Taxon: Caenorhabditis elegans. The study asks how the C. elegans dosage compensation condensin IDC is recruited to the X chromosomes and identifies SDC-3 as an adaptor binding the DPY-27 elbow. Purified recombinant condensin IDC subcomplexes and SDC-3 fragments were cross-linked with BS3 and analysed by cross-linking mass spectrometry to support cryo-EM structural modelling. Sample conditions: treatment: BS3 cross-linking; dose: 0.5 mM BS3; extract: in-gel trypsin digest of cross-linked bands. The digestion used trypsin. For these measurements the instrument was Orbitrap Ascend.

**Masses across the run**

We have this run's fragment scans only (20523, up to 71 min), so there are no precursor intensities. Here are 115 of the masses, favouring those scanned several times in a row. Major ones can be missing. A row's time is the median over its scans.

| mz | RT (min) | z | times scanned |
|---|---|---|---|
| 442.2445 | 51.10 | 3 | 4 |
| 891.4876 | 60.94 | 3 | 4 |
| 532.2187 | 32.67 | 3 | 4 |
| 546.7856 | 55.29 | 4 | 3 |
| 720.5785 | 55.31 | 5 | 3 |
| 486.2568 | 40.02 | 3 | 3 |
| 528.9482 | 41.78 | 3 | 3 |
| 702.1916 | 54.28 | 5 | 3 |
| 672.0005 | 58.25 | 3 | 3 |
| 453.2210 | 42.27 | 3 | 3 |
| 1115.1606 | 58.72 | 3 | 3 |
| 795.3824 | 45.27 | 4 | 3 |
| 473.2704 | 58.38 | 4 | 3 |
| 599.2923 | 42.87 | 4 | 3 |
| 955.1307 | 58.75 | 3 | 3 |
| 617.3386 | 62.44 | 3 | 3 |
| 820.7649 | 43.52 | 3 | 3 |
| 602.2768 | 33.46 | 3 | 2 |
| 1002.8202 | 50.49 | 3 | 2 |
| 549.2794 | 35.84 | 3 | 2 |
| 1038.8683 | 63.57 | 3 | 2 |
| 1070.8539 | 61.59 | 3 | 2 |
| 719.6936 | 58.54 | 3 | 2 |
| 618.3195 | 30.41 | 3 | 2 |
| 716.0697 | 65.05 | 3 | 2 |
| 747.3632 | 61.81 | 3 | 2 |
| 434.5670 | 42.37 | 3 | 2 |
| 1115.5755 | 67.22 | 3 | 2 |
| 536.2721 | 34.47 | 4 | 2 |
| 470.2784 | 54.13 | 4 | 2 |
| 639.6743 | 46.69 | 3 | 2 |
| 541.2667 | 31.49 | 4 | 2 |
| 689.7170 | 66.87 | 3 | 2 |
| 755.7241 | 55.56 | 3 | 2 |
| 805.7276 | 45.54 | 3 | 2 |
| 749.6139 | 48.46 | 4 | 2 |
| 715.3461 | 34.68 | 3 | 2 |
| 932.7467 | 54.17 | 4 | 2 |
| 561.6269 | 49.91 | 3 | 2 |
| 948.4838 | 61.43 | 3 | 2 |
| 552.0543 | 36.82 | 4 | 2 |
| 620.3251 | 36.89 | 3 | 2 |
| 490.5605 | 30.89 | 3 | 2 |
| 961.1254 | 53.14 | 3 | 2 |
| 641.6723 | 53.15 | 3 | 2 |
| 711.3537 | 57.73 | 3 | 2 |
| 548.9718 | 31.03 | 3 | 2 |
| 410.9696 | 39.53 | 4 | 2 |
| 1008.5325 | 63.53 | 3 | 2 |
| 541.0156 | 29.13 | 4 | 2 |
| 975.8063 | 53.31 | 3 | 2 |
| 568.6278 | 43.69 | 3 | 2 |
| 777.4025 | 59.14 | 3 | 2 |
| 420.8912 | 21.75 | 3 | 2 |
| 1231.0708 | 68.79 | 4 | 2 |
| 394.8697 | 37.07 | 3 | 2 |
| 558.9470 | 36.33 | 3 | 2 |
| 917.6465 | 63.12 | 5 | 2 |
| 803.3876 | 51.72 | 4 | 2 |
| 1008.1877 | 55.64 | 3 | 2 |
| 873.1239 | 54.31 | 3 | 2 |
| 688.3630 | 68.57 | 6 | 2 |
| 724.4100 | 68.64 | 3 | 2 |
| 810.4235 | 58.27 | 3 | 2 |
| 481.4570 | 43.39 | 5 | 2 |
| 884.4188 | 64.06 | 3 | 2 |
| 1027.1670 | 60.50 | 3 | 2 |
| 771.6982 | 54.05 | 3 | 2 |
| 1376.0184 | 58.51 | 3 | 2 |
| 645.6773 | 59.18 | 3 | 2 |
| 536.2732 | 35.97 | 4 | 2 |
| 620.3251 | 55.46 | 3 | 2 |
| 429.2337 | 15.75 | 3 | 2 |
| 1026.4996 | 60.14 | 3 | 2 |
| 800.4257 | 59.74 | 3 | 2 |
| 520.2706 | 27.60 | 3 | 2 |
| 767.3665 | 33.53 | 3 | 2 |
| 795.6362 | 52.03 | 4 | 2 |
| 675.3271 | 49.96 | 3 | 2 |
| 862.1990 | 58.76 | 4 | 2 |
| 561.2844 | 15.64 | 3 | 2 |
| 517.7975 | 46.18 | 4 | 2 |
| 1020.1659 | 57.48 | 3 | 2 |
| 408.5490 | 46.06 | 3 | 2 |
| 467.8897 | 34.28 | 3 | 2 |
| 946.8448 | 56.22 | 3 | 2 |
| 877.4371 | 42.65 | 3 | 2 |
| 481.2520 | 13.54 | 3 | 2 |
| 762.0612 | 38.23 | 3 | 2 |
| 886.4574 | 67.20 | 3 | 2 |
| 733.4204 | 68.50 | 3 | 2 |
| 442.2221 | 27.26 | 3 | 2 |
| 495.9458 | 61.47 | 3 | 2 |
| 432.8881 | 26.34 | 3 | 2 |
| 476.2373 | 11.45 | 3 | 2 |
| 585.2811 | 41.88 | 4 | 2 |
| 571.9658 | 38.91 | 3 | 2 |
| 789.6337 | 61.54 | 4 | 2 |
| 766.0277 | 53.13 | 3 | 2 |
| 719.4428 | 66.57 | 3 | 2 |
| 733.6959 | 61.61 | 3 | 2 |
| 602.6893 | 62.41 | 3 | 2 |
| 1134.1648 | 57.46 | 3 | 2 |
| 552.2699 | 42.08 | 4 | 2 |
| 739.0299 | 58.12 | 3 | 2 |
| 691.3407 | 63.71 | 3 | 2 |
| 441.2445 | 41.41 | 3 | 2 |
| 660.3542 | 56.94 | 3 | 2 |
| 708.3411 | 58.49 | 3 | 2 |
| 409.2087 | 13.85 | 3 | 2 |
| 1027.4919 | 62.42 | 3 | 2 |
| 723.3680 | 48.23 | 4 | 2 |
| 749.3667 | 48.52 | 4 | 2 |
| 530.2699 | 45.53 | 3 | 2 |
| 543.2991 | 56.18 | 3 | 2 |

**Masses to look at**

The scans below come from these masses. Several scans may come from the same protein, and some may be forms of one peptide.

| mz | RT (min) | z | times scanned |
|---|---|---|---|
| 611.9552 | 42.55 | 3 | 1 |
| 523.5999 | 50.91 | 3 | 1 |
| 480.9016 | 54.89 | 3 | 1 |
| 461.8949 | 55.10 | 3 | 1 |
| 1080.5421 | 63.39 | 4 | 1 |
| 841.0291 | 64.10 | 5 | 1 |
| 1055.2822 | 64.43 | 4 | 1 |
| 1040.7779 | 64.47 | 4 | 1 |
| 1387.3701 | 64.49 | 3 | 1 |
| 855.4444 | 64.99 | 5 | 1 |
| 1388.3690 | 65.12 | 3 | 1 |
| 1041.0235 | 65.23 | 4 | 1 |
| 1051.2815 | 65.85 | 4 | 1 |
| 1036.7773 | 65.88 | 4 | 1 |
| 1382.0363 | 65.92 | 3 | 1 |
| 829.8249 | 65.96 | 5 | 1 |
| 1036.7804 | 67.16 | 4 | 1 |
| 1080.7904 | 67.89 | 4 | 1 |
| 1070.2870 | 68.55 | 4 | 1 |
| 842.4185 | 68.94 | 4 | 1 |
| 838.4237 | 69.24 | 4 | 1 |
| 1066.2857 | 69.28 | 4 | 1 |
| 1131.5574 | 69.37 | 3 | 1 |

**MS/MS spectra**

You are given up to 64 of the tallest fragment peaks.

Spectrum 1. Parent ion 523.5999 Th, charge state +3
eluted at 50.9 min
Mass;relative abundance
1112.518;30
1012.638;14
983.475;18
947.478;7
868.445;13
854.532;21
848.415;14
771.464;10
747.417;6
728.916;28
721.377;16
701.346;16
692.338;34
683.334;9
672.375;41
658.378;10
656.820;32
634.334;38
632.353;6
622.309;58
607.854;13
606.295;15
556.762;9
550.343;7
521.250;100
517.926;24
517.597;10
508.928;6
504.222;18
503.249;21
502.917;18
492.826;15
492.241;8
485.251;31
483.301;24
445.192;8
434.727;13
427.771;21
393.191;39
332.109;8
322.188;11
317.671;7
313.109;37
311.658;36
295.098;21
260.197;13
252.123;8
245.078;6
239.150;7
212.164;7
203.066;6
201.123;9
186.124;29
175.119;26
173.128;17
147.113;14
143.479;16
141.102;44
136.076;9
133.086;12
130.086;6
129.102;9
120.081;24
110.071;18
Candidates:
1. K[+57.0215]ATVEDFVHYFR, 75%
2. [+57.0215]-KATVEDFVHYFR, 15%
From: Condensin complex subunit dpy-26 (dpy-26, G5EGE9)
Labelled peaks for the first candidate: 175.119 (y1), 322.188 (y2), 485.251 (y3), 622.309 (y4), 311.658 (y4^2), 721.377 (y5), 868.445 (y6), 434.727 (y6^2), 983.475 (y7), 492.241 (y7^2), 1112.518 (y8), 556.762 (y8^2), 606.295 (y9^2), 656.820 (y10^2), 692.338 (y11^2), 701.346 (b6), 848.415 (b7), 947.478 (b8), 239.150 (b2-H2O), 120.081 (b2-H2O^2), 683.334 (b6-H2O), 517.597 (parent-H2O^3), 517.926 (parent-NH3^3), 173.128 (int. TV-CO), 201.123 (int. TV), 245.078 (int. ED), 445.192 (int. TVED), 110.071 (H immonium), 136.076 (Y immonium)

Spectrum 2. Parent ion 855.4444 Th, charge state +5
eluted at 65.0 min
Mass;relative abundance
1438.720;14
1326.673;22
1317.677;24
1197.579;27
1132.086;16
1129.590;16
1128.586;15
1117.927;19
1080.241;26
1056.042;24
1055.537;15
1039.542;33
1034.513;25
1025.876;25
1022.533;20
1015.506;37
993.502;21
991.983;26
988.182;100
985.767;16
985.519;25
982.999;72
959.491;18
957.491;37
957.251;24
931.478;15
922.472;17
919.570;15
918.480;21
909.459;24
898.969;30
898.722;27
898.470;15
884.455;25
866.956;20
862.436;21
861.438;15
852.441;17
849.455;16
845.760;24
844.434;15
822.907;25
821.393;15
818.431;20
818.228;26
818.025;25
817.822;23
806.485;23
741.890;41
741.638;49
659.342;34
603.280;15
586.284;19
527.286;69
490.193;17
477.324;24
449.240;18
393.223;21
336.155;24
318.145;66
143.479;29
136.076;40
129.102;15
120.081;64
Candidates:
1. STFLSEQQLYLPTLGIENKPHVAFEMGLLGNSGMFFKK selected as M+1, 75%
2. STFLSEQQLYLPTLGIEN[+0.9840]KPHVAFEMGLLGNSGMFFKK, 15%
From: Condensin complex subunit dpy-26 (dpy-26, G5EGE9)
Labelled peaks for the first candidate: 844.434 (y7), 1015.506 (y9), 1128.586 (y10), 1055.537 (y19^2), 884.455 (y24^3), 988.182 (y27^3), 1025.876 (y28^3), 1080.241 (y29^3), 1117.927 (y30^3), 336.155 (b3), 449.240 (b4), 1034.513 (b9), 1197.579 (b10), 129.102 (y1-H2O), 318.145 (b3-H2O), 120.081 (F immonium), 136.076 (Y immonium), 1056.042 (y19^2 M+1), 1129.590 (y10 M+1)

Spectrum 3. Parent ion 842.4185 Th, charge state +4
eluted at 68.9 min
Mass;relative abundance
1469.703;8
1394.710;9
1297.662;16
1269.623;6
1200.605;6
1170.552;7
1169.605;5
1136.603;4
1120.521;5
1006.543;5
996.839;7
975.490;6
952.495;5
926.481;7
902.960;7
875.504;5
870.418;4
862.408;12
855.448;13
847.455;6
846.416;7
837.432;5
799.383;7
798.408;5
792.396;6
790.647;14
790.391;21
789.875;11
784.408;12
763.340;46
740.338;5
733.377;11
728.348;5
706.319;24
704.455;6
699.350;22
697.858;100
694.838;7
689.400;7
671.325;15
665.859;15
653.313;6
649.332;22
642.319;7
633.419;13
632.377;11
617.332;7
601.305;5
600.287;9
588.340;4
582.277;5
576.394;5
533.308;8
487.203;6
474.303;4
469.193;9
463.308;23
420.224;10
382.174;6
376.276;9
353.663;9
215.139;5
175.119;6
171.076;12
Candidates:
1. ELEDIALAADEVAELMTSAPPPQLVGPSAEM[+15.9949]R, 99%
From: Condensin complex subunit dpy-26 (dpy-26, G5EGE9)
Labelled peaks: 175.119 (y1), 706.319 (y6), 353.663 (y6^2), 763.340 (y7), 382.174 (y7^2), 862.408 (y8), 975.490 (y9), 1200.605 (y11), 1297.662 (y12), 649.332 (y12^2), 1394.710 (y13), 697.858 (y13^2), 733.377 (y14^2), 487.203 (b4), 600.287 (b5), 671.325 (b6), 784.408 (b7), 855.448 (b8), 926.481 (b9), 1170.552 (b11), 1269.623 (b12), 1469.703 (b14), 642.319 (y6-CH4SO), 798.408 (y8-CH4SO), 1136.603 (y11-CH4SO), 617.332 (y12-CH4SO^2), 665.859 (y13-CH4SO^2), 469.193 (b4-H2O), 582.277 (b5-H2O), 653.313 (b6-H2O), 837.432 (b8-H2O), 215.139 (a2), 420.224 (int. PPPQ), 533.308 (int. PPPQL), 632.377 (int. PPPQLV)

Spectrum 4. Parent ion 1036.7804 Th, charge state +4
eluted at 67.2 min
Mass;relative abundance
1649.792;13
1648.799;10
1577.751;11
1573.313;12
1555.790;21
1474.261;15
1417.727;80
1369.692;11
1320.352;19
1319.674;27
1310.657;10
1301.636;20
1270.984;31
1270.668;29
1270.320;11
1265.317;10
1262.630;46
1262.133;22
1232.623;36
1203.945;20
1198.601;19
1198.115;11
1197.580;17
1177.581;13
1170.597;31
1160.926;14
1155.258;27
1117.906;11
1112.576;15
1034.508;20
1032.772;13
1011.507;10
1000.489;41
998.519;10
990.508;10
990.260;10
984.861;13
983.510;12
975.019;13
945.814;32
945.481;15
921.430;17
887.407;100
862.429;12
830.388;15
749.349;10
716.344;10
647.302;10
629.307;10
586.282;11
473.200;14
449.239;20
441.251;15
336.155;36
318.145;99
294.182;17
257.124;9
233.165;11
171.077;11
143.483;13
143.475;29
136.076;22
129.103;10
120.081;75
Candidates:
1. STFLSEQQLYLPTLGIENKPHVAFEMGLLGNSGMFFK, 99%
From: Condensin complex subunit dpy-26 (dpy-26, G5EGE9)
Labelled peaks: 294.182 (y2), 441.251 (y3), 629.307 (y5), 716.344 (y6), 830.388 (y7), 887.407 (y8), 1000.489 (y9), 1170.597 (y11), 1301.636 (y12), 1577.751 (y14), 1648.799 (y15), 1262.133 (y23^2), 1417.727 (y26^2), 945.481 (y26^3), 1474.261 (y27^2), 1555.790 (y28^2), 1117.906 (y30^3), 1232.623 (y33^3), 1270.320 (y34^3), 336.155 (b3), 449.239 (b4), 921.430 (b8), 1034.508 (b9), 1197.580 (b10), 1310.657 (b11), 129.103 (y1-H2O), 171.077 (b2-H2O), 318.145 (b3-H2O), 647.302 (b6-H2O), 257.124 (int. QQ), 473.200 (int. SEQQ), 120.081 (F immonium), 136.076 (Y immonium), 945.814 (y26^3 M+1), 1262.630 (y23^2 M+1), 1649.792 (y15 M+1)

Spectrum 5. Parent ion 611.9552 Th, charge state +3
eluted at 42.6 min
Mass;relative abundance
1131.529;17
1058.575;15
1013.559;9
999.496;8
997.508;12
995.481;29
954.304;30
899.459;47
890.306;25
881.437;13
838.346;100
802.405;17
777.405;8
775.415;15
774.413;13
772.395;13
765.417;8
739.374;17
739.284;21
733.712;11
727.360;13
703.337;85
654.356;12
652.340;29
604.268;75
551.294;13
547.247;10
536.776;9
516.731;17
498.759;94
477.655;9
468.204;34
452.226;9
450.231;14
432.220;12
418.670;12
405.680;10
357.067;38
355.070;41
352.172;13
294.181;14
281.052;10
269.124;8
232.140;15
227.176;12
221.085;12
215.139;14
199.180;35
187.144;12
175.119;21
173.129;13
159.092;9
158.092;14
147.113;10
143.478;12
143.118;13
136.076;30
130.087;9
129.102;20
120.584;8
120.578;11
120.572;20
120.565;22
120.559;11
Candidates:
1. N[+0.9840]DNAHWVPPVVGDQER, 70%
2. NDN[+0.9840]AHWVPPVVGDQER, 25%
From: Condensin complex subunit dpy-26 (dpy-26, G5EGE9)
Labelled peaks for the first candidate: 175.119 (y1), 432.220 (y3), 547.247 (y4), 604.268 (y5), 703.337 (y6), 352.172 (y6^2), 802.405 (y7), 899.459 (y8), 450.231 (y8^2), 498.759 (y9^2), 739.284 (b6), 838.346 (b7), 468.204 (b8^2), 516.731 (b9^2), 1131.529 (b10), 158.092 (y1-NH3), 294.181 (int. VPP), 159.092 (W immonium)

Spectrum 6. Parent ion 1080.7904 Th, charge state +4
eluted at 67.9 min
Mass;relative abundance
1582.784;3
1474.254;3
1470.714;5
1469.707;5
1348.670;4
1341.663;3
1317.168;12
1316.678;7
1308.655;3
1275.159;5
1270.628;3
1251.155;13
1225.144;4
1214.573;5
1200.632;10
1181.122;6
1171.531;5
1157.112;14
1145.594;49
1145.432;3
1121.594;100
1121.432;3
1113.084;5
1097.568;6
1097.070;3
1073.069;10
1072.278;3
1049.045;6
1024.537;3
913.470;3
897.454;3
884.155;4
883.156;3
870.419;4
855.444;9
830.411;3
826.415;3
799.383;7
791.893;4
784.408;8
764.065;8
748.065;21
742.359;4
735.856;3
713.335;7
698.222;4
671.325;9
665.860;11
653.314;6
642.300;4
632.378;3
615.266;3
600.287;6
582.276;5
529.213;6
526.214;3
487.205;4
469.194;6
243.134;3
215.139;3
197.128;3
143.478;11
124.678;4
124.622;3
Candidates: not identified

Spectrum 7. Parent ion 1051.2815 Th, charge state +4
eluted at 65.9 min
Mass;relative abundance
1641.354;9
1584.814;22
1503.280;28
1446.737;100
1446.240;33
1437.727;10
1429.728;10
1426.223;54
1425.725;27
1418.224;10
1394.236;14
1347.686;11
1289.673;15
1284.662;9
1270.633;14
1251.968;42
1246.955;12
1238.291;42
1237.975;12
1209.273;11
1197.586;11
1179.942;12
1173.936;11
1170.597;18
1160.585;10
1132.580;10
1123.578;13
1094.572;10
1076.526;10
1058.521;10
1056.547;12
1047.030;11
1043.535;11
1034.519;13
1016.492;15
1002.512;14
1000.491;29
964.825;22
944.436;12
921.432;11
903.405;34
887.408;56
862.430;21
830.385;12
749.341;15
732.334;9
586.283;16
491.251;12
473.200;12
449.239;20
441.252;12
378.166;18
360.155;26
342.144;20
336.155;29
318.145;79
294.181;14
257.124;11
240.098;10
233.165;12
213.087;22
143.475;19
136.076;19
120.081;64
Candidates:
1. STFLSEQQLYLPTLGIENK[+58.0055]PHVAFEMGLLGNSGMFFK, 30%
2. something else, 70%
From: Condensin complex subunit dpy-26 (dpy-26, G5EGE9), if the peptide is right
Labelled peaks: 294.181 (y2), 441.252 (y3), 830.385 (y7), 887.408 (y8), 1000.491 (y9), 1170.597 (y11), 1347.686 (y24^2), 1446.737 (y26^2), 964.825 (y26^3), 1503.280 (y27^2), 1002.512 (y27^3), 1584.814 (y28^2), 1641.354 (y29^2), 1094.572 (y29^3), 1179.942 (y31^3), 1251.968 (y33^3), 1289.673 (y34^3), 336.155 (b3), 449.239 (b4), 921.432 (b8), 1034.519 (b9), 1197.586 (b10), 1132.580 (y20-H2O^2), 1437.727 (y26-H2O^2), 318.145 (b3-H2O), 903.405 (b8-H2O), 1016.492 (b9-H2O), 1047.030 (parent-NH3^4), 257.124 (int. QQ), 473.200 (int. SEQQ), 120.081 (F immonium), 136.076 (Y immonium)

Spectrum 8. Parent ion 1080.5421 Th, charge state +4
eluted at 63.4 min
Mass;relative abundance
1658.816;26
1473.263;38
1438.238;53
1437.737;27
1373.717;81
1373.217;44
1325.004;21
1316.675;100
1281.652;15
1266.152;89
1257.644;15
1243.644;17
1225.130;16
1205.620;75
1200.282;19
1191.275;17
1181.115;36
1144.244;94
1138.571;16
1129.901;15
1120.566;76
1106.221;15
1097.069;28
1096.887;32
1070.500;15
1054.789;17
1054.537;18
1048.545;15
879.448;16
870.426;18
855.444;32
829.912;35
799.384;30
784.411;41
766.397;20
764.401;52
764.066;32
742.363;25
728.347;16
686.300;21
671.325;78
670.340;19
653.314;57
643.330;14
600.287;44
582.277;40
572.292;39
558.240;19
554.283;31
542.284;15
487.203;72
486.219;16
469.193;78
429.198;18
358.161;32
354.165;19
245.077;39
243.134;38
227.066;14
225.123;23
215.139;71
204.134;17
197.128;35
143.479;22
Candidates: unidentified

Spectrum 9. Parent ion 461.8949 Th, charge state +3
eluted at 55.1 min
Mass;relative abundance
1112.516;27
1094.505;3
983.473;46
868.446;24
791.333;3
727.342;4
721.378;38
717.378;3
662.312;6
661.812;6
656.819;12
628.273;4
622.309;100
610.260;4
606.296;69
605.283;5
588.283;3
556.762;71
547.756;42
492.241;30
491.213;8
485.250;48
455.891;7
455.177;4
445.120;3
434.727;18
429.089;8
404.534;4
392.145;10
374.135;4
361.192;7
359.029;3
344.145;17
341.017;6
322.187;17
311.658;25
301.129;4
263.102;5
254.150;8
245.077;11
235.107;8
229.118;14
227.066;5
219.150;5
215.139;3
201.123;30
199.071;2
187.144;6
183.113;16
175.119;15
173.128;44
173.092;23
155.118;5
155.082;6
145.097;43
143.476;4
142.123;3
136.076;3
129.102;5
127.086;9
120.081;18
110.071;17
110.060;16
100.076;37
Candidates:
1. ATVEDFVHYFR, 99%
From: Condensin complex subunit dpy-26 (dpy-26, G5EGE9)
Labelled peaks: 175.119 (y1), 322.187 (y2), 485.250 (y3), 622.309 (y4), 311.658 (y4^2), 721.378 (y5), 361.192 (y5^2), 868.446 (y6), 434.727 (y6^2), 983.473 (y7), 492.241 (y7^2), 1112.516 (y8), 556.762 (y8^2), 606.296 (y9^2), 404.534 (y9^3), 656.819 (y10^2), 173.092 (b2), 605.283 (b10^2), 1094.505 (y8-H2O), 547.756 (y8-H2O^2), 155.082 (b2-H2O), 254.150 (b3-H2O), 145.097 (a2), 455.891 (parent-H2O^3), 173.128 (int. TV-CO), 183.113 (int. TV-H2O), 201.123 (int. TV), 227.066 (int. ED-H2O), 229.118 (int. VE), 235.107 (int. DF-CO), 245.077 (int. ED), 263.102 (int. DF), 301.129 (int. HY), 344.145 (int. VED), 374.135 (int. EDF-H2O), 392.145 (int. EDF), 491.213 (int. VEDF), 110.071 (H immonium), 120.081 (F immonium), 136.076 (Y immonium)

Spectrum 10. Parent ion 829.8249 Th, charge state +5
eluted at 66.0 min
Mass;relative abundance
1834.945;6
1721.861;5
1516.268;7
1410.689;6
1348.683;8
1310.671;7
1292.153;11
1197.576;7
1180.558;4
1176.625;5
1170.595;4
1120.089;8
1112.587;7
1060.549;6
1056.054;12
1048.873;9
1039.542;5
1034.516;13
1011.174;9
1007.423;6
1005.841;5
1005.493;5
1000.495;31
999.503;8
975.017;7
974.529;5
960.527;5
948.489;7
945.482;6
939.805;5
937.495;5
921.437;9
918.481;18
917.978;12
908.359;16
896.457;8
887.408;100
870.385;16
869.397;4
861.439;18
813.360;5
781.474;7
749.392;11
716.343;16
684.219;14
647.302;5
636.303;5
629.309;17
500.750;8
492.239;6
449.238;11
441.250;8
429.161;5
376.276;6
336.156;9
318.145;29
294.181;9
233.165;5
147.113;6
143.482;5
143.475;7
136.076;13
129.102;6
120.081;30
Candidates:
1. STFLSEQQLYLPTLGIENKPHVAFEMGLLGNSGMFFK selected as M+1, 90%
From: Condensin complex subunit dpy-26 (dpy-26, G5EGE9)
Labelled peaks: 147.113 (y1), 294.181 (y2), 441.250 (y3), 629.309 (y5), 716.343 (y6), 887.408 (y8), 1000.495 (y9), 500.750 (y9^2), 1170.595 (y11), 945.482 (y26^3), 336.156 (b3), 449.238 (b4), 921.437 (b8), 1034.516 (b9), 1197.576 (b10), 1310.671 (b11), 948.489 (b25^3), 1516.268 (b27^2), 1011.174 (b27^3), 1048.873 (b28^3), 129.102 (y1-H2O), 813.360 (y7-NH3), 869.397 (y8-H2O), 870.385 (y8-NH3), 492.239 (y9-NH3^2), 318.145 (b3-H2O), 647.302 (b6-H2O), 1180.558 (b10-NH3), 120.081 (F immonium), 136.076 (Y immonium)

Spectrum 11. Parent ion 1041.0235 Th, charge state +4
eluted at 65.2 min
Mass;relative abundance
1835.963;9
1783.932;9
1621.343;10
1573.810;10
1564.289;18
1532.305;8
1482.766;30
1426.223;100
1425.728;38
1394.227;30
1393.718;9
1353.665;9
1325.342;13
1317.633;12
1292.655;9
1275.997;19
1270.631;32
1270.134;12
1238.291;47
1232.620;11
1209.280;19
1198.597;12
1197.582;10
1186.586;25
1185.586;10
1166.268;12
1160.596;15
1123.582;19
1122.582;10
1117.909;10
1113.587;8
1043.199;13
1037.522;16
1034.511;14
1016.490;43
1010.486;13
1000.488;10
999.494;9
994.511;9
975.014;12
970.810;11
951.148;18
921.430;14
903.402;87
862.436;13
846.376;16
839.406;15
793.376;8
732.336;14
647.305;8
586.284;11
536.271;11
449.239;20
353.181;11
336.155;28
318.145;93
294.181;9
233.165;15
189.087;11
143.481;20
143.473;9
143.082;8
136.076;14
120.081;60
Against scan 4, the neutral mass is about 16.97 Da heavier. The peaks in common include that scan's b3, b4, b8, b9, b10 and y2. Moved by the same mass, divided by the ion's charge: scan 4's y23^2 to 1270.631, y26^2 to 1426.223, y26^3 to 951.148, y27^2 to 1482.766, y28^2 to 1564.289.
Candidates:
1. STFLSEQQLYLPTLGIEN[+0.9840]KPHVAFEMGLLGNSGM[+15.9949]FFK, 85%
2. something else, 15%
From: Condensin complex subunit dpy-26 (dpy-26, G5EGE9)
Labelled peaks: 294.181 (y2), 732.336 (y6), 846.376 (y7), 903.402 (y8), 1016.490 (y9), 1186.586 (y11), 1317.633 (y12), 999.494 (y18^2), 1185.586 (y21^2), 1270.631 (y23^2), 1426.223 (y26^2), 951.148 (y26^3), 1482.766 (y27^2), 1564.289 (y28^2), 1043.199 (y28^3), 1123.582 (y30^3), 1166.268 (y31^3), 1209.280 (y32^3), 1238.291 (y33^3), 1275.997 (y34^3), 189.087 (b2), 336.155 (b3), 449.239 (b4), 536.271 (b5), 793.376 (b7), 921.430 (b8), 1034.511 (b9), 1197.582 (b10), 839.406 (y8-CH4SO), 318.145 (b3-H2O), 647.305 (b6-H2O), 1292.655 (b11-H2O), 1122.582 (b20-NH3^2), 1621.343 (b29-NH3^2), 120.081 (F immonium), 136.076 (Y immonium)

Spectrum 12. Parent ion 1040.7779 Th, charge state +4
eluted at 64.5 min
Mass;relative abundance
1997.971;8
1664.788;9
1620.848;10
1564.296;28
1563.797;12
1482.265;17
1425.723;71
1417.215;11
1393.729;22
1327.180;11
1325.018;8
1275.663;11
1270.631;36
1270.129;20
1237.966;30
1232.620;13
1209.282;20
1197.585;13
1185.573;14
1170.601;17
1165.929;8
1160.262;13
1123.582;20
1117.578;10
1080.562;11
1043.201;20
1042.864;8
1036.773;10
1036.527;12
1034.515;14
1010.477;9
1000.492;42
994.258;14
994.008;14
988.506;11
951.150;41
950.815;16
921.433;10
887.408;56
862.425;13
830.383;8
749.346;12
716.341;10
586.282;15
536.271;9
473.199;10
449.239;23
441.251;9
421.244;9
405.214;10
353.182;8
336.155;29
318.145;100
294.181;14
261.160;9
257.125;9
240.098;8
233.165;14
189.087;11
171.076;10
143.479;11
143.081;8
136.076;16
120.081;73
Against scan 11, the neutral mass is about 0.98 Da lighter. Recurring here: that scan's b2, b3, b4, b5, b8, b9, b10 and y2. Moved by the same mass, divided by the ion's charge: that scan's y23^2 to 1270.129, y26^2 to 1425.723, y26^3 to 950.815, y27^2 to 1482.265, y28^2 to 1563.797.
Candidates:
1. STFLSEQQLYLPTLGIENKPHVAFEM[+15.9949]GLLGNSGMFFK, 99%
From: Condensin complex subunit dpy-26 (dpy-26, G5EGE9)
Labelled peaks: 294.181 (y2), 441.251 (y3), 716.341 (y6), 830.383 (y7), 887.408 (y8), 1000.492 (y9), 1170.601 (y11), 1664.788 (y15), 1997.971 (y18), 1270.129 (y23^2), 1425.723 (y26^2), 950.815 (y26^3), 1482.265 (y27^2), 988.506 (y27^3), 1563.797 (y28^2), 1042.864 (y28^3), 1080.562 (y29^3), 1165.929 (y31^3), 1237.966 (y33^3), 1275.663 (y34^3), 189.087 (b2), 336.155 (b3), 449.239 (b4), 536.271 (b5), 921.433 (b8), 1034.515 (b9), 1197.585 (b10), 1232.620 (y22-H2O^2), 1393.729 (y26-CH4SO^2), 1417.215 (y26-NH3^2), 171.076 (b2-H2O), 318.145 (b3-H2O), 421.244 (a4), 1036.527 (parent-NH3^4), 233.165 (int. FL-CO), 257.125 (int. QQ), 261.160 (int. FL), 405.214 (int. QLY), 473.199 (int. SEQQ), 120.081 (F immonium), 136.076 (Y immonium), 951.150 (y26^3 M+1), 1036.773 (parent-NH3^4 M+1), 1043.201 (y28^3 M+1), 1270.631 (y23^2 M+1), 1564.296 (y28^2 M+1)

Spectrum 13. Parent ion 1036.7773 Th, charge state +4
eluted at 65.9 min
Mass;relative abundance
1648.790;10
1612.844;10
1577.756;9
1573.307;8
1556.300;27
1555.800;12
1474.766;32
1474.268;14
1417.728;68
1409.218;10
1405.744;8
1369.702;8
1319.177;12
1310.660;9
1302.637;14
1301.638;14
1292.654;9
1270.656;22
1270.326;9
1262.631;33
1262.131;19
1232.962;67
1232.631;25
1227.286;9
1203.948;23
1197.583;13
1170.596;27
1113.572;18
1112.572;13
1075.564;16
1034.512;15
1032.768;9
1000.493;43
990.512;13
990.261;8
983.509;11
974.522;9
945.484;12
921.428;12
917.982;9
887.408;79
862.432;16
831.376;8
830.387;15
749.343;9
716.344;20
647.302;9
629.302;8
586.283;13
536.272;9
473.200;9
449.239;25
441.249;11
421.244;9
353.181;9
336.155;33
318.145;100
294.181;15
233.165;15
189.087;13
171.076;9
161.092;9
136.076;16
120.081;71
The same precursor as scan 4. Shared peaks include scan 4's y15, y23^2, y26^2, y26^3, y27^2, y28^2, y33^3 and y34^3.
Candidates:
1. STFLSEQQLYLPTLGIENKPHVAFEMGLLGNSGMFFK, 99%
From: Condensin complex subunit dpy-26 (dpy-26, G5EGE9)
Labelled peaks: 294.181 (y2), 441.249 (y3), 716.344 (y6), 830.387 (y7), 887.408 (y8), 1000.493 (y9), 1113.572 (y10), 1170.596 (y11), 1301.638 (y12), 1577.756 (y14), 1648.790 (y15), 1262.131 (y23^2), 1417.728 (y26^2), 945.484 (y26^3), 1474.268 (y27^2), 1555.800 (y28^2), 1232.631 (y33^3), 1270.326 (y34^3), 189.087 (b2), 336.155 (b3), 449.239 (b4), 536.272 (b5), 921.428 (b8), 1034.512 (b9), 1197.583 (b10), 1310.660 (b11), 1409.218 (y26-NH3^2), 171.076 (b2-H2O), 318.145 (b3-H2O), 647.302 (b6-H2O), 1292.654 (b11-H2O), 161.092 (a2), 421.244 (a4), 473.200 (int. SEQQ), 120.081 (F immonium), 136.076 (Y immonium), 1232.962 (y33^3 M+1), 1262.631 (y23^2 M+1), 1270.656 (y34^3 M+1), 1302.637 (y12 M+1), 1474.766 (y27^2 M+1), 1556.300 (y28^2 M+1)

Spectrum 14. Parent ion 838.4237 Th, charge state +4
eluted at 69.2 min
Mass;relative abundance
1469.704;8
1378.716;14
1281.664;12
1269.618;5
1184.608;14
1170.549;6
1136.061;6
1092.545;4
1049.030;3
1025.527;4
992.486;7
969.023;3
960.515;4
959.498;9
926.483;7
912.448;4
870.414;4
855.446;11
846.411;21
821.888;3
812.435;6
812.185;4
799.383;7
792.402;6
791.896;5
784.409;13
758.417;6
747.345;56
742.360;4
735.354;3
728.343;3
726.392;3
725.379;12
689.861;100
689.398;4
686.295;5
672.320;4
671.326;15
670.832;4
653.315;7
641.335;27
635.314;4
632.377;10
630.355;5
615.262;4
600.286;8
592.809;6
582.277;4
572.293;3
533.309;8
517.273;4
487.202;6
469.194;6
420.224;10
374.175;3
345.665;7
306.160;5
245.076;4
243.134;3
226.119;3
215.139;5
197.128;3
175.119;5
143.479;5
Compared with scan 3, this peptide measures about 15.98 Da lighter. Recurring here: scan 3's b6, b7, b8, b9, b11, b12, b14 and y1. Moved by the same mass, divided by the ion's charge: that scan's y6^2 to 345.665, y7 to 747.345, y7^2 to 374.175, y8 to 846.411, y9 to 959.498.
Candidates:
1. ELEDIALAADEVAELMTSAPPPQLVGPSAEMR, 90%
From: Condensin complex subunit dpy-26 (dpy-26, G5EGE9)
Labelled peaks: 175.119 (y1), 306.160 (y2), 345.665 (y6^2), 747.345 (y7), 374.175 (y7^2), 846.411 (y8), 959.498 (y9), 1184.608 (y11), 592.809 (y11^2), 1281.664 (y12), 641.335 (y12^2), 1378.716 (y13), 689.861 (y13^2), 725.379 (y14^2), 243.134 (b2), 487.202 (b4), 600.286 (b5), 671.326 (b6), 784.409 (b7), 855.446 (b8), 926.483 (b9), 1170.549 (b11), 1269.618 (b12), 1469.704 (b14), 672.320 (y6-H2O), 469.194 (b4-H2O), 582.277 (b5-H2O), 653.315 (b6-H2O), 215.139 (a2), 572.293 (a5), 226.119 (int. PQ), 245.076 (int. ED), 420.224 (int. PPPQ), 533.309 (int. PPPQL), 632.377 (int. PPPQLV)

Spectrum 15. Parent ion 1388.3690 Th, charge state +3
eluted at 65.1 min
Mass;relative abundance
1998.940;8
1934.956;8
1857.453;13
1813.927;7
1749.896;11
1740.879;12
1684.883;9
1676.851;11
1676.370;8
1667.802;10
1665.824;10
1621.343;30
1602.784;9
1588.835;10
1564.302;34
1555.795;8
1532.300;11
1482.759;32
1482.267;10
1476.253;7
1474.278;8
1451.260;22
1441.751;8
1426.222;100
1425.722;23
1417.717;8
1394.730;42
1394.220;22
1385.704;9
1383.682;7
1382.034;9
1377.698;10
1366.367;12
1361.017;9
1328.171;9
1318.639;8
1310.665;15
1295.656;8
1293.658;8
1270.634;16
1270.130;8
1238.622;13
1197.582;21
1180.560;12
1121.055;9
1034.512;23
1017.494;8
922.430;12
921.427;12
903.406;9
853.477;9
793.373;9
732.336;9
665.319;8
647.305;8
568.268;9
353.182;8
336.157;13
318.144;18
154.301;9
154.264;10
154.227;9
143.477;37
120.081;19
Candidates:
1. STFLSEQQLYLPTLGIENKPHVAFEMGLLGN[+0.9840]SGM[+15.9949]FFK selected as M+2, 70%
2. STFLSEQQLYLPTLGIEN[+0.9840]KPHVAFEMGLLGNSGM[+15.9949]FFK selected as M+2, 15%
From: Condensin complex subunit dpy-26 (dpy-26, G5EGE9)
Labelled peaks for the first candidate: 732.336 (y6), 1318.639 (y12), 1998.940 (y18), 1121.055 (y20^2), 1270.634 (y23^2), 1377.698 (y25^2), 1426.222 (y26^2), 1482.759 (y27^2), 1564.302 (y28^2), 1684.883 (y30^2), 336.157 (b3), 665.319 (b6), 793.373 (b7), 921.427 (b8), 1034.512 (b9), 1197.582 (b10), 1310.665 (b11), 1934.956 (y18-CH4SO), 1238.622 (y23-CH4SO^2), 1394.220 (y26-CH4SO^2), 1417.717 (y26-NH3^2), 1532.300 (y28-CH4SO^2), 1555.795 (y28-NH3^2), 1676.370 (y30-NH3^2), 318.144 (b3-H2O), 647.305 (b6-H2O), 903.406 (b8-H2O), 1017.494 (b9-NH3), 1180.560 (b10-NH3), 1293.658 (b11-NH3), 1749.896 (b32-H2O^2), 1366.367 (parent-CH4SO^3), 1382.034 (parent-NH3^3), 120.081 (F immonium), 922.430 (b8 M+1), 1394.730 (y26-CH4SO^2 M+1)

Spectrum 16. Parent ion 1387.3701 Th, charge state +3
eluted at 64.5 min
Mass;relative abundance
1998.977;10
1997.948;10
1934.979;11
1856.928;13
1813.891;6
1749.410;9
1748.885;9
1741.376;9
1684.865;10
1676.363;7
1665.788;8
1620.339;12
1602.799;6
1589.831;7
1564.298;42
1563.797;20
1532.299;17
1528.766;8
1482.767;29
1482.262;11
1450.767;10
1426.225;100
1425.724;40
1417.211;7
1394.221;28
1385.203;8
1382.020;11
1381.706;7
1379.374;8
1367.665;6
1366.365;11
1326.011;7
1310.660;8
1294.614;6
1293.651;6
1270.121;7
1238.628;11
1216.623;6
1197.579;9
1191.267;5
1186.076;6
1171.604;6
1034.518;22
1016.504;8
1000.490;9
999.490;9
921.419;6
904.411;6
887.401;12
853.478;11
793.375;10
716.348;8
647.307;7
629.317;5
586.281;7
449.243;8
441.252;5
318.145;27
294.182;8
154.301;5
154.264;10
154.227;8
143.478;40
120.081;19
The same neutral mass as scan 12, at another charge and at about the same time. Recurring here: that scan's y6, y8, y9, y18, y23^2, y26^2, y27^2 and y28^2.
Candidates:
1. STFLSEQQLYLPTLGIENKPHVAFEM[+15.9949]GLLGNSGMFFK, 90%
From: Condensin complex subunit dpy-26 (dpy-26, G5EGE9)
Labelled peaks: 294.182 (y2), 441.252 (y3), 629.317 (y5), 716.348 (y6), 887.401 (y8), 1000.490 (y9), 1997.948 (y18), 999.490 (y18^2), 1270.121 (y23^2), 1425.724 (y26^2), 1482.262 (y27^2), 1563.797 (y28^2), 1620.339 (y29^2), 449.243 (b4), 793.375 (b7), 921.419 (b8), 1034.518 (b9), 1197.579 (b10), 1310.660 (b11), 1417.211 (y26-NH3^2), 318.145 (b3-H2O), 647.307 (b6-H2O), 904.411 (b8-NH3), 1016.504 (b9-H2O), 1293.651 (b11-NH3), 1998.977 (b36-NH3^2), 1381.706 (parent-NH3^3), 120.081 (F immonium), 1426.225 (y26^2 M+1), 1482.767 (y27^2 M+1), 1564.298 (y28^2 M+1)

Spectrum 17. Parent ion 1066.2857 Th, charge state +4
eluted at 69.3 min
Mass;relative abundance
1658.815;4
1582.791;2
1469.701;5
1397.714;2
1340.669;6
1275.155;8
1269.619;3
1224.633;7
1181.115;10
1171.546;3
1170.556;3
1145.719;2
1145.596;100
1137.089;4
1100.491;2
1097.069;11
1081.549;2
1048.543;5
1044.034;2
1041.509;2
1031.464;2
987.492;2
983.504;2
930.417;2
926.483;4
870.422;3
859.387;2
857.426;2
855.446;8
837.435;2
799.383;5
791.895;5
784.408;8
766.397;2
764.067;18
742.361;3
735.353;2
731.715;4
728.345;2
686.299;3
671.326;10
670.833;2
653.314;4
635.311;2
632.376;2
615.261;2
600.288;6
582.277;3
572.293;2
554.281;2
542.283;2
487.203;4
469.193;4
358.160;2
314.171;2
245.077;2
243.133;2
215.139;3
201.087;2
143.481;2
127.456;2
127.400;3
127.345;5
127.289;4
Against scan 14, the neutral mass is about 911.45 Da heavier. Shared peaks include scan 14's b5, b6, b7, b8, b9, b11, b12 and b14. Shifted by that mass, divided by the ion's charge: scan 14's y7 to 1658.815 (y15 here), y11^2 to 1048.543 (y19^2 here), y12^2 to 1097.069 (y20^2 here), y13^2 to 1145.596 (y21^2 here), y14^2 to 1181.115 (y22^2 here).
Candidates:
1. ELEDIALAADEVAELMTSAPPPQLVGPSAEMREEIQNIGK, 99%
From: Condensin complex subunit dpy-26 (dpy-26, G5EGE9)
Labelled peaks: 1658.815 (y15), 1048.543 (y19^2), 1097.069 (y20^2), 731.715 (y20^3), 1145.596 (y21^2), 764.067 (y21^3), 1181.115 (y22^2), 1224.633 (y23^2), 1275.155 (y24^2), 243.133 (b2), 487.203 (b4), 600.288 (b5), 671.326 (b6), 784.408 (b7), 855.446 (b8), 926.483 (b9), 1041.509 (b10), 1170.556 (b11), 1269.619 (b12), 1340.669 (b13), 1469.701 (b14), 1582.791 (b15), 1137.089 (y21-NH3^2), 469.193 (b4-H2O), 582.277 (b5-H2O), 653.314 (b6-H2O), 766.397 (b7-H2O), 837.435 (b8-H2O), 215.139 (a2), 572.293 (a5), 201.087 (int. AE), 245.077 (int. ED), 314.171 (int. AEL), 358.160 (int. LED), 632.376 (int. PPPQLV)

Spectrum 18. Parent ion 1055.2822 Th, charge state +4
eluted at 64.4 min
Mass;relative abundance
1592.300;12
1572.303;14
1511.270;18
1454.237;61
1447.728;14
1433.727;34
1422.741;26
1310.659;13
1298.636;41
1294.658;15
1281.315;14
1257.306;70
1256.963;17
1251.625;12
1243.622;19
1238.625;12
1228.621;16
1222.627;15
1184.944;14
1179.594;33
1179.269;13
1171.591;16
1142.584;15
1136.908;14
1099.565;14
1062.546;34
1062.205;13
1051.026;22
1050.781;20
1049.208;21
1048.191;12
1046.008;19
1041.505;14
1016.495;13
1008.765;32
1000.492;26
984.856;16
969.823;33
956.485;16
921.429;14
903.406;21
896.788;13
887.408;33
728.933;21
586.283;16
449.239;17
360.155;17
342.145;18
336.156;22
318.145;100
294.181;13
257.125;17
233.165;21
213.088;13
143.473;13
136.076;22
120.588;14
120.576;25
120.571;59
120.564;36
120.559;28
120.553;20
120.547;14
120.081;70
Candidates: no peptide assigned

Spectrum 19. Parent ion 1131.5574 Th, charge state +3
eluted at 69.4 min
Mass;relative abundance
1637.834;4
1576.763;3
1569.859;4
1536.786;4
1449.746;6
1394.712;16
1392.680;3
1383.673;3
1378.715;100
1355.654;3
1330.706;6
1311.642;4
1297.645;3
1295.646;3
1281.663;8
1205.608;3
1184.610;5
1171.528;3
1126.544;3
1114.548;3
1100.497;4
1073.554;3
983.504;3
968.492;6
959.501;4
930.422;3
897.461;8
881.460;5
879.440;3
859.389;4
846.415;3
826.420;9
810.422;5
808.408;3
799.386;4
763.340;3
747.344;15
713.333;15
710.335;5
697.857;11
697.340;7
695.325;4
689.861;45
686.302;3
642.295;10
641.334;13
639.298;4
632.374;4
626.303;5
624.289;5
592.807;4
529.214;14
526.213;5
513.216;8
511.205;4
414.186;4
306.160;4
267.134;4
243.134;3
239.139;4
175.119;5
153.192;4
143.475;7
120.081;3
Compared with scan 14, this peptide measures about 41.98 Da heavier. The peaks in common include scan 14's y8, y9, y11, y11^2, y12, y12^2, y13 and y13^2.
Candidates:
1. [+42.0106]-ELEDIALAADEVAELMTSAPPPQLVGPSAEMR, 85%
2. something else, 15%
From: Condensin complex subunit dpy-26 (dpy-26, G5EGE9)
Labelled peaks: 175.119 (y1), 306.160 (y2), 747.344 (y7), 846.415 (y8), 959.501 (y9), 1184.610 (y11), 592.807 (y11^2), 1281.663 (y12), 641.334 (y12^2), 1378.715 (y13), 689.861 (y13^2), 1449.746 (y14), 1536.786 (y15), 1637.834 (y16), 414.186 (b3), 529.214 (b4), 642.295 (b5), 713.333 (b6), 826.420 (b7), 897.461 (b8), 968.492 (b9), 1311.642 (b12), 810.422 (y16-H2O^2), 267.134 (b2-H2O), 511.205 (b4-H2O), 624.289 (b5-H2O), 695.325 (b6-H2O), 808.408 (b7-H2O), 879.440 (b8-H2O), 243.134 (int. LE), 632.374 (int. PPPQLV)

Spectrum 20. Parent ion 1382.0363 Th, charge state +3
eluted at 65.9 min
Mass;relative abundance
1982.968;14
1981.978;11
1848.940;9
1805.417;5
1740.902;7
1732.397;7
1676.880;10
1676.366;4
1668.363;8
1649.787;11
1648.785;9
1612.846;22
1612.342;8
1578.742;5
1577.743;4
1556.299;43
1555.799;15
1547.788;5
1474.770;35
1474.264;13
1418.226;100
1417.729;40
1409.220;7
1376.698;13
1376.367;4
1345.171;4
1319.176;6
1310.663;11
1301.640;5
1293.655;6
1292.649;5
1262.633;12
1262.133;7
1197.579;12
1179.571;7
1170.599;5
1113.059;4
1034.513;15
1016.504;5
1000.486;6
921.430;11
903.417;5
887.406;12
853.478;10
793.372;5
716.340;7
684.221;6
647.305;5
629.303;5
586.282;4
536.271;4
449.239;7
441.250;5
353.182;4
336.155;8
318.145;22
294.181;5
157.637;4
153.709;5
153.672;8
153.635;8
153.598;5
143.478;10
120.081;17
Same neutral mass as scan 4, in a different charge state. The peaks in common include scan 4's y11, y12, y14, y15, y23^2, y26^2, y27^2 and y28^2.
Candidates:
1. STFLSEQQLYLPTLGIENKPHVAFEMGLLGNSGMFFK, 99%
From: Condensin complex subunit dpy-26 (dpy-26, G5EGE9)
Labelled peaks: 294.181 (y2), 441.250 (y3), 716.340 (y6), 887.406 (y8), 1000.486 (y9), 1170.599 (y11), 1301.640 (y12), 1577.743 (y14), 1648.785 (y15), 1981.978 (y18), 1262.133 (y23^2), 1417.729 (y26^2), 1474.264 (y27^2), 1555.799 (y28^2), 1612.342 (y29^2), 1676.366 (y30^2), 336.155 (b3), 449.239 (b4), 536.271 (b5), 793.372 (b7), 921.430 (b8), 1034.513 (b9), 1197.579 (b10), 1310.663 (b11), 1409.220 (y26-NH3^2), 318.145 (b3-H2O), 647.305 (b6-H2O), 903.417 (b8-H2O), 1016.504 (b9-H2O), 1179.571 (b10-H2O), 1292.649 (b11-H2O), 1376.367 (parent-NH3^3), 120.081 (F immonium), 1262.633 (y23^2 M+1), 1293.655 (b11-H2O M+1), 1376.698 (parent-NH3^3 M+1), 1418.226 (y26^2 M+1), 1474.770 (y27^2 M+1), 1556.299 (y28^2 M+1), 1578.742 (y14 M+1), 1612.846 (y29^2 M+1), 1649.787 (y15 M+1), 1676.880 (y30^2 M+1), 1982.968 (y18 M+1)

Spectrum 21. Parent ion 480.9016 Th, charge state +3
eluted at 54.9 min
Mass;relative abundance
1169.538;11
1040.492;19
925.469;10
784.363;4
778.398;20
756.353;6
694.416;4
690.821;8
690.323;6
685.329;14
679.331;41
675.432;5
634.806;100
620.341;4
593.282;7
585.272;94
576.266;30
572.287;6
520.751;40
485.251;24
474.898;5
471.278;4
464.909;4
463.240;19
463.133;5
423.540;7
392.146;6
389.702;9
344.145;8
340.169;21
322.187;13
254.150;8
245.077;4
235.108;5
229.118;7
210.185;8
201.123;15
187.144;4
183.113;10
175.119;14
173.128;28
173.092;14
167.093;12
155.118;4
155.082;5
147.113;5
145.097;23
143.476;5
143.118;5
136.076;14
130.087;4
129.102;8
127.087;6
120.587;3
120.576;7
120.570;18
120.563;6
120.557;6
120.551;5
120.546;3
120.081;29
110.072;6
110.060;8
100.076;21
Against scan 9, the neutral mass is about 57.02 Da heavier. Recurring here: scan 9's b2, y1, y2 and y3. Moved by the same mass, divided by the ion's charge: that scan's y4 to 679.331, y4^2 to 340.169, y5 to 778.398, y5^2 to 389.702, y6 to 925.469.
Candidates:
1. ATVEDFVH[+57.0215]YFR, 90%
From: Condensin complex subunit dpy-26 (dpy-26, G5EGE9)
Labelled peaks: 175.119 (y1), 322.187 (y2), 485.251 (y3), 679.331 (y4), 340.169 (y4^2), 778.398 (y5), 389.702 (y5^2), 925.469 (y6), 463.240 (y6^2), 1040.492 (y7), 520.751 (y7^2), 1169.538 (y8), 585.272 (y8^2), 634.806 (y9^2), 423.540 (y9^3), 685.329 (y10^2), 173.092 (b2), 576.266 (y8-H2O^2), 155.082 (b2-H2O), 254.150 (b3-H2O), 145.097 (a2), 474.898 (parent-H2O^3), 173.128 (int. TV-CO), 183.113 (int. TV-H2O), 201.123 (int. TV), 229.118 (int. VE), 245.077 (int. ED), 344.145 (int. VED), 392.146 (int. EDF), 110.072 (H immonium), 120.081 (F immonium), 136.076 (Y immonium)

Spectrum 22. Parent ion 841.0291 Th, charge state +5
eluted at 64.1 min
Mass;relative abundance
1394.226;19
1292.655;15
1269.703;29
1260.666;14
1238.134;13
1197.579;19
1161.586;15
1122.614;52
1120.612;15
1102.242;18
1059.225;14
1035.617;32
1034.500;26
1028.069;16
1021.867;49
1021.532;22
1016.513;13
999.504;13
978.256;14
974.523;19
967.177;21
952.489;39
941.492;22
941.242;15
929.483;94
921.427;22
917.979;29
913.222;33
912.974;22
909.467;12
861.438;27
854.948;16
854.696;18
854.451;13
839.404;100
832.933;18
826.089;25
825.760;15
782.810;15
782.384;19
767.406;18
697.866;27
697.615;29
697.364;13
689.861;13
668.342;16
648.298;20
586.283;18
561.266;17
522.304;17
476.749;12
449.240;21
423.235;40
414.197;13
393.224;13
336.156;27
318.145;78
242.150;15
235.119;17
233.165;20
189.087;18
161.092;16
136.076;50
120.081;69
Candidates: no peptide assigned

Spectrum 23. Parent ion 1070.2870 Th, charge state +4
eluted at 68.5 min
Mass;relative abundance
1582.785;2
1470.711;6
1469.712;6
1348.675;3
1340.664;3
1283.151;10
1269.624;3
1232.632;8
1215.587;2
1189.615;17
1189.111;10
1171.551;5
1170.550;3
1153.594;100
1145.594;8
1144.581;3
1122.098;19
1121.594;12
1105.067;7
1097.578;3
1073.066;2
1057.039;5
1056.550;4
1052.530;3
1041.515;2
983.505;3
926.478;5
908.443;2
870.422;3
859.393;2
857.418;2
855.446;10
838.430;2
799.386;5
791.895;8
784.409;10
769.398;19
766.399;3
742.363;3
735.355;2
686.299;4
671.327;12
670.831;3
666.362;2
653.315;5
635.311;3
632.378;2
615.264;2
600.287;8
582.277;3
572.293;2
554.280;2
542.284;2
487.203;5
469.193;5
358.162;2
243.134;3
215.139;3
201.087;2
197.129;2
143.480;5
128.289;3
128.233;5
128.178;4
Compared with scan 17, the neutral mass is about 16.01 Da heavier. Recurring here: scan 17's b8, b9, b10, b11, b12, b13, b14 and b15. Shifted by that mass, divided by the ion's charge: scan 17's y19^2 to 1056.550, y20^2 to 1105.067, y21^2 to 1153.594, y21^3 to 769.398, y22^2 to 1189.111.
Candidates:
1. ELEDIALAADEVAELMTSAPPPQLVGPSAEM[+15.9949]REEIQNIGK, 90%
From: Condensin complex subunit dpy-26 (dpy-26, G5EGE9)
Labelled peaks: 1056.550 (y19^2), 1105.067 (y20^2), 1153.594 (y21^2), 769.398 (y21^3), 1189.111 (y22^2), 1232.632 (y23^2), 1283.151 (y24^2), 1348.675 (y25^2), 243.134 (b2), 487.203 (b4), 600.287 (b5), 671.327 (b6), 784.409 (b7), 855.446 (b8), 926.478 (b9), 1041.515 (b10), 1170.550 (b11), 1269.624 (b12), 1340.664 (b13), 1469.712 (b14), 1582.785 (b15), 1073.066 (y20-CH4SO^2), 1121.594 (y21-CH4SO^2), 1144.581 (y21-H2O^2), 469.193 (b4-H2O), 582.277 (b5-H2O), 653.315 (b6-H2O), 766.399 (b7-H2O), 215.139 (a2), 572.293 (a5), 201.087 (int. AE), 358.162 (int. LED), 632.378 (int. PPPQLV), 1122.098 (y21-CH4SO^2 M+1), 1189.615 (y22^2 M+1), 1470.711 (b14 M+1)

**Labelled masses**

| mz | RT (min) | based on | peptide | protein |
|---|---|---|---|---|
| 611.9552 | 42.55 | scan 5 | N[+0.9840]DNAHWVPPVVGDQER (site uncertain) | dpy-26 |
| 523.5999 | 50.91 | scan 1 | K[+57.0215]ATVEDFVHYFR (site uncertain) | dpy-26 |
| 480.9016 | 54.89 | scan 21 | ATVEDFVH[+57.0215]YFR | dpy-26 |
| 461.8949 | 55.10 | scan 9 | ATVEDFVHYFR | dpy-26 |
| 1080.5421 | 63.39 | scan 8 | unknown | - |
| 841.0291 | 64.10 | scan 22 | unknown | - |
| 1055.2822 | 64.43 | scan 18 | unknown | - |
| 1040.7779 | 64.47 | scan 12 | STFLSEQQLYLPTLGIENKPHVAFEM[+15.9949]GLLGNSGMFFK | dpy-26 |
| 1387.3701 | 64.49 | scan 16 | STFLSEQQLYLPTLGIENKPHVAFEM[+15.9949]GLLGNSGMFFK | dpy-26 |
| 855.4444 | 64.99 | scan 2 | STFLSEQQLYLPTLGIENKPHVAFEMGLLGNSGMFFKK selected as M+1 (uncertain) | dpy-26 |
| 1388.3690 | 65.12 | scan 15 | STFLSEQQLYLPTLGIENKPHVAFEMGLLGN[+0.9840]SGM[+15.9949]FFK selected as M+2 (uncertain) | dpy-26 |
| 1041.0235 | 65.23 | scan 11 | STFLSEQQLYLPTLGIEN[+0.9840]KPHVAFEMGLLGNSGM[+15.9949]FFK | dpy-26 |
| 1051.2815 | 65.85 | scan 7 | STFLSEQQLYLPTLGIENK[+58.0055]PHVAFEMGLLGNSGMFFK (only a guess) | dpy-26, if the peptide is right |
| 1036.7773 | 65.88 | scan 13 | STFLSEQQLYLPTLGIENKPHVAFEMGLLGNSGMFFK | dpy-26 |
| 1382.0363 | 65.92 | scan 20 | STFLSEQQLYLPTLGIENKPHVAFEMGLLGNSGMFFK | dpy-26 |
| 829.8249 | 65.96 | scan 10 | STFLSEQQLYLPTLGIENKPHVAFEMGLLGNSGMFFK selected as M+1 | dpy-26 |
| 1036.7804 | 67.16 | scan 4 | STFLSEQQLYLPTLGIENKPHVAFEMGLLGNSGMFFK | dpy-26 |
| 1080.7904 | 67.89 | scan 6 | unknown | - |
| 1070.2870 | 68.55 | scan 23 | ELEDIALAADEVAELMTSAPPPQLVGPSAEM[+15.9949]REEIQNIGK | dpy-26 |
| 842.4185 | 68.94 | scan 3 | ELEDIALAADEVAELMTSAPPPQLVGPSAEM[+15.9949]R | dpy-26 |
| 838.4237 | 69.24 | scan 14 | ELEDIALAADEVAELMTSAPPPQLVGPSAEMR | dpy-26 |
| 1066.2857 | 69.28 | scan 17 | ELEDIALAADEVAELMTSAPPPQLVGPSAEMREEIQNIGK | dpy-26 |
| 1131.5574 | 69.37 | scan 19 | [+42.0106]-ELEDIALAADEVAELMTSAPPPQLVGPSAEMR | dpy-26 |

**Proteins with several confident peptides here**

- Scans 1, 2, 3, 4, 5, 9, 10, 11, 12, 13, 14, 15, 16, 17, 19, 20, 21 and 23: 7 peptides of Condensin complex subunit dpy-26 (dpy-26, G5EGE9). These scans cover residues 710-765, 784-795 and 819-856 of its 1263 residues. Scan 7 may belong here too.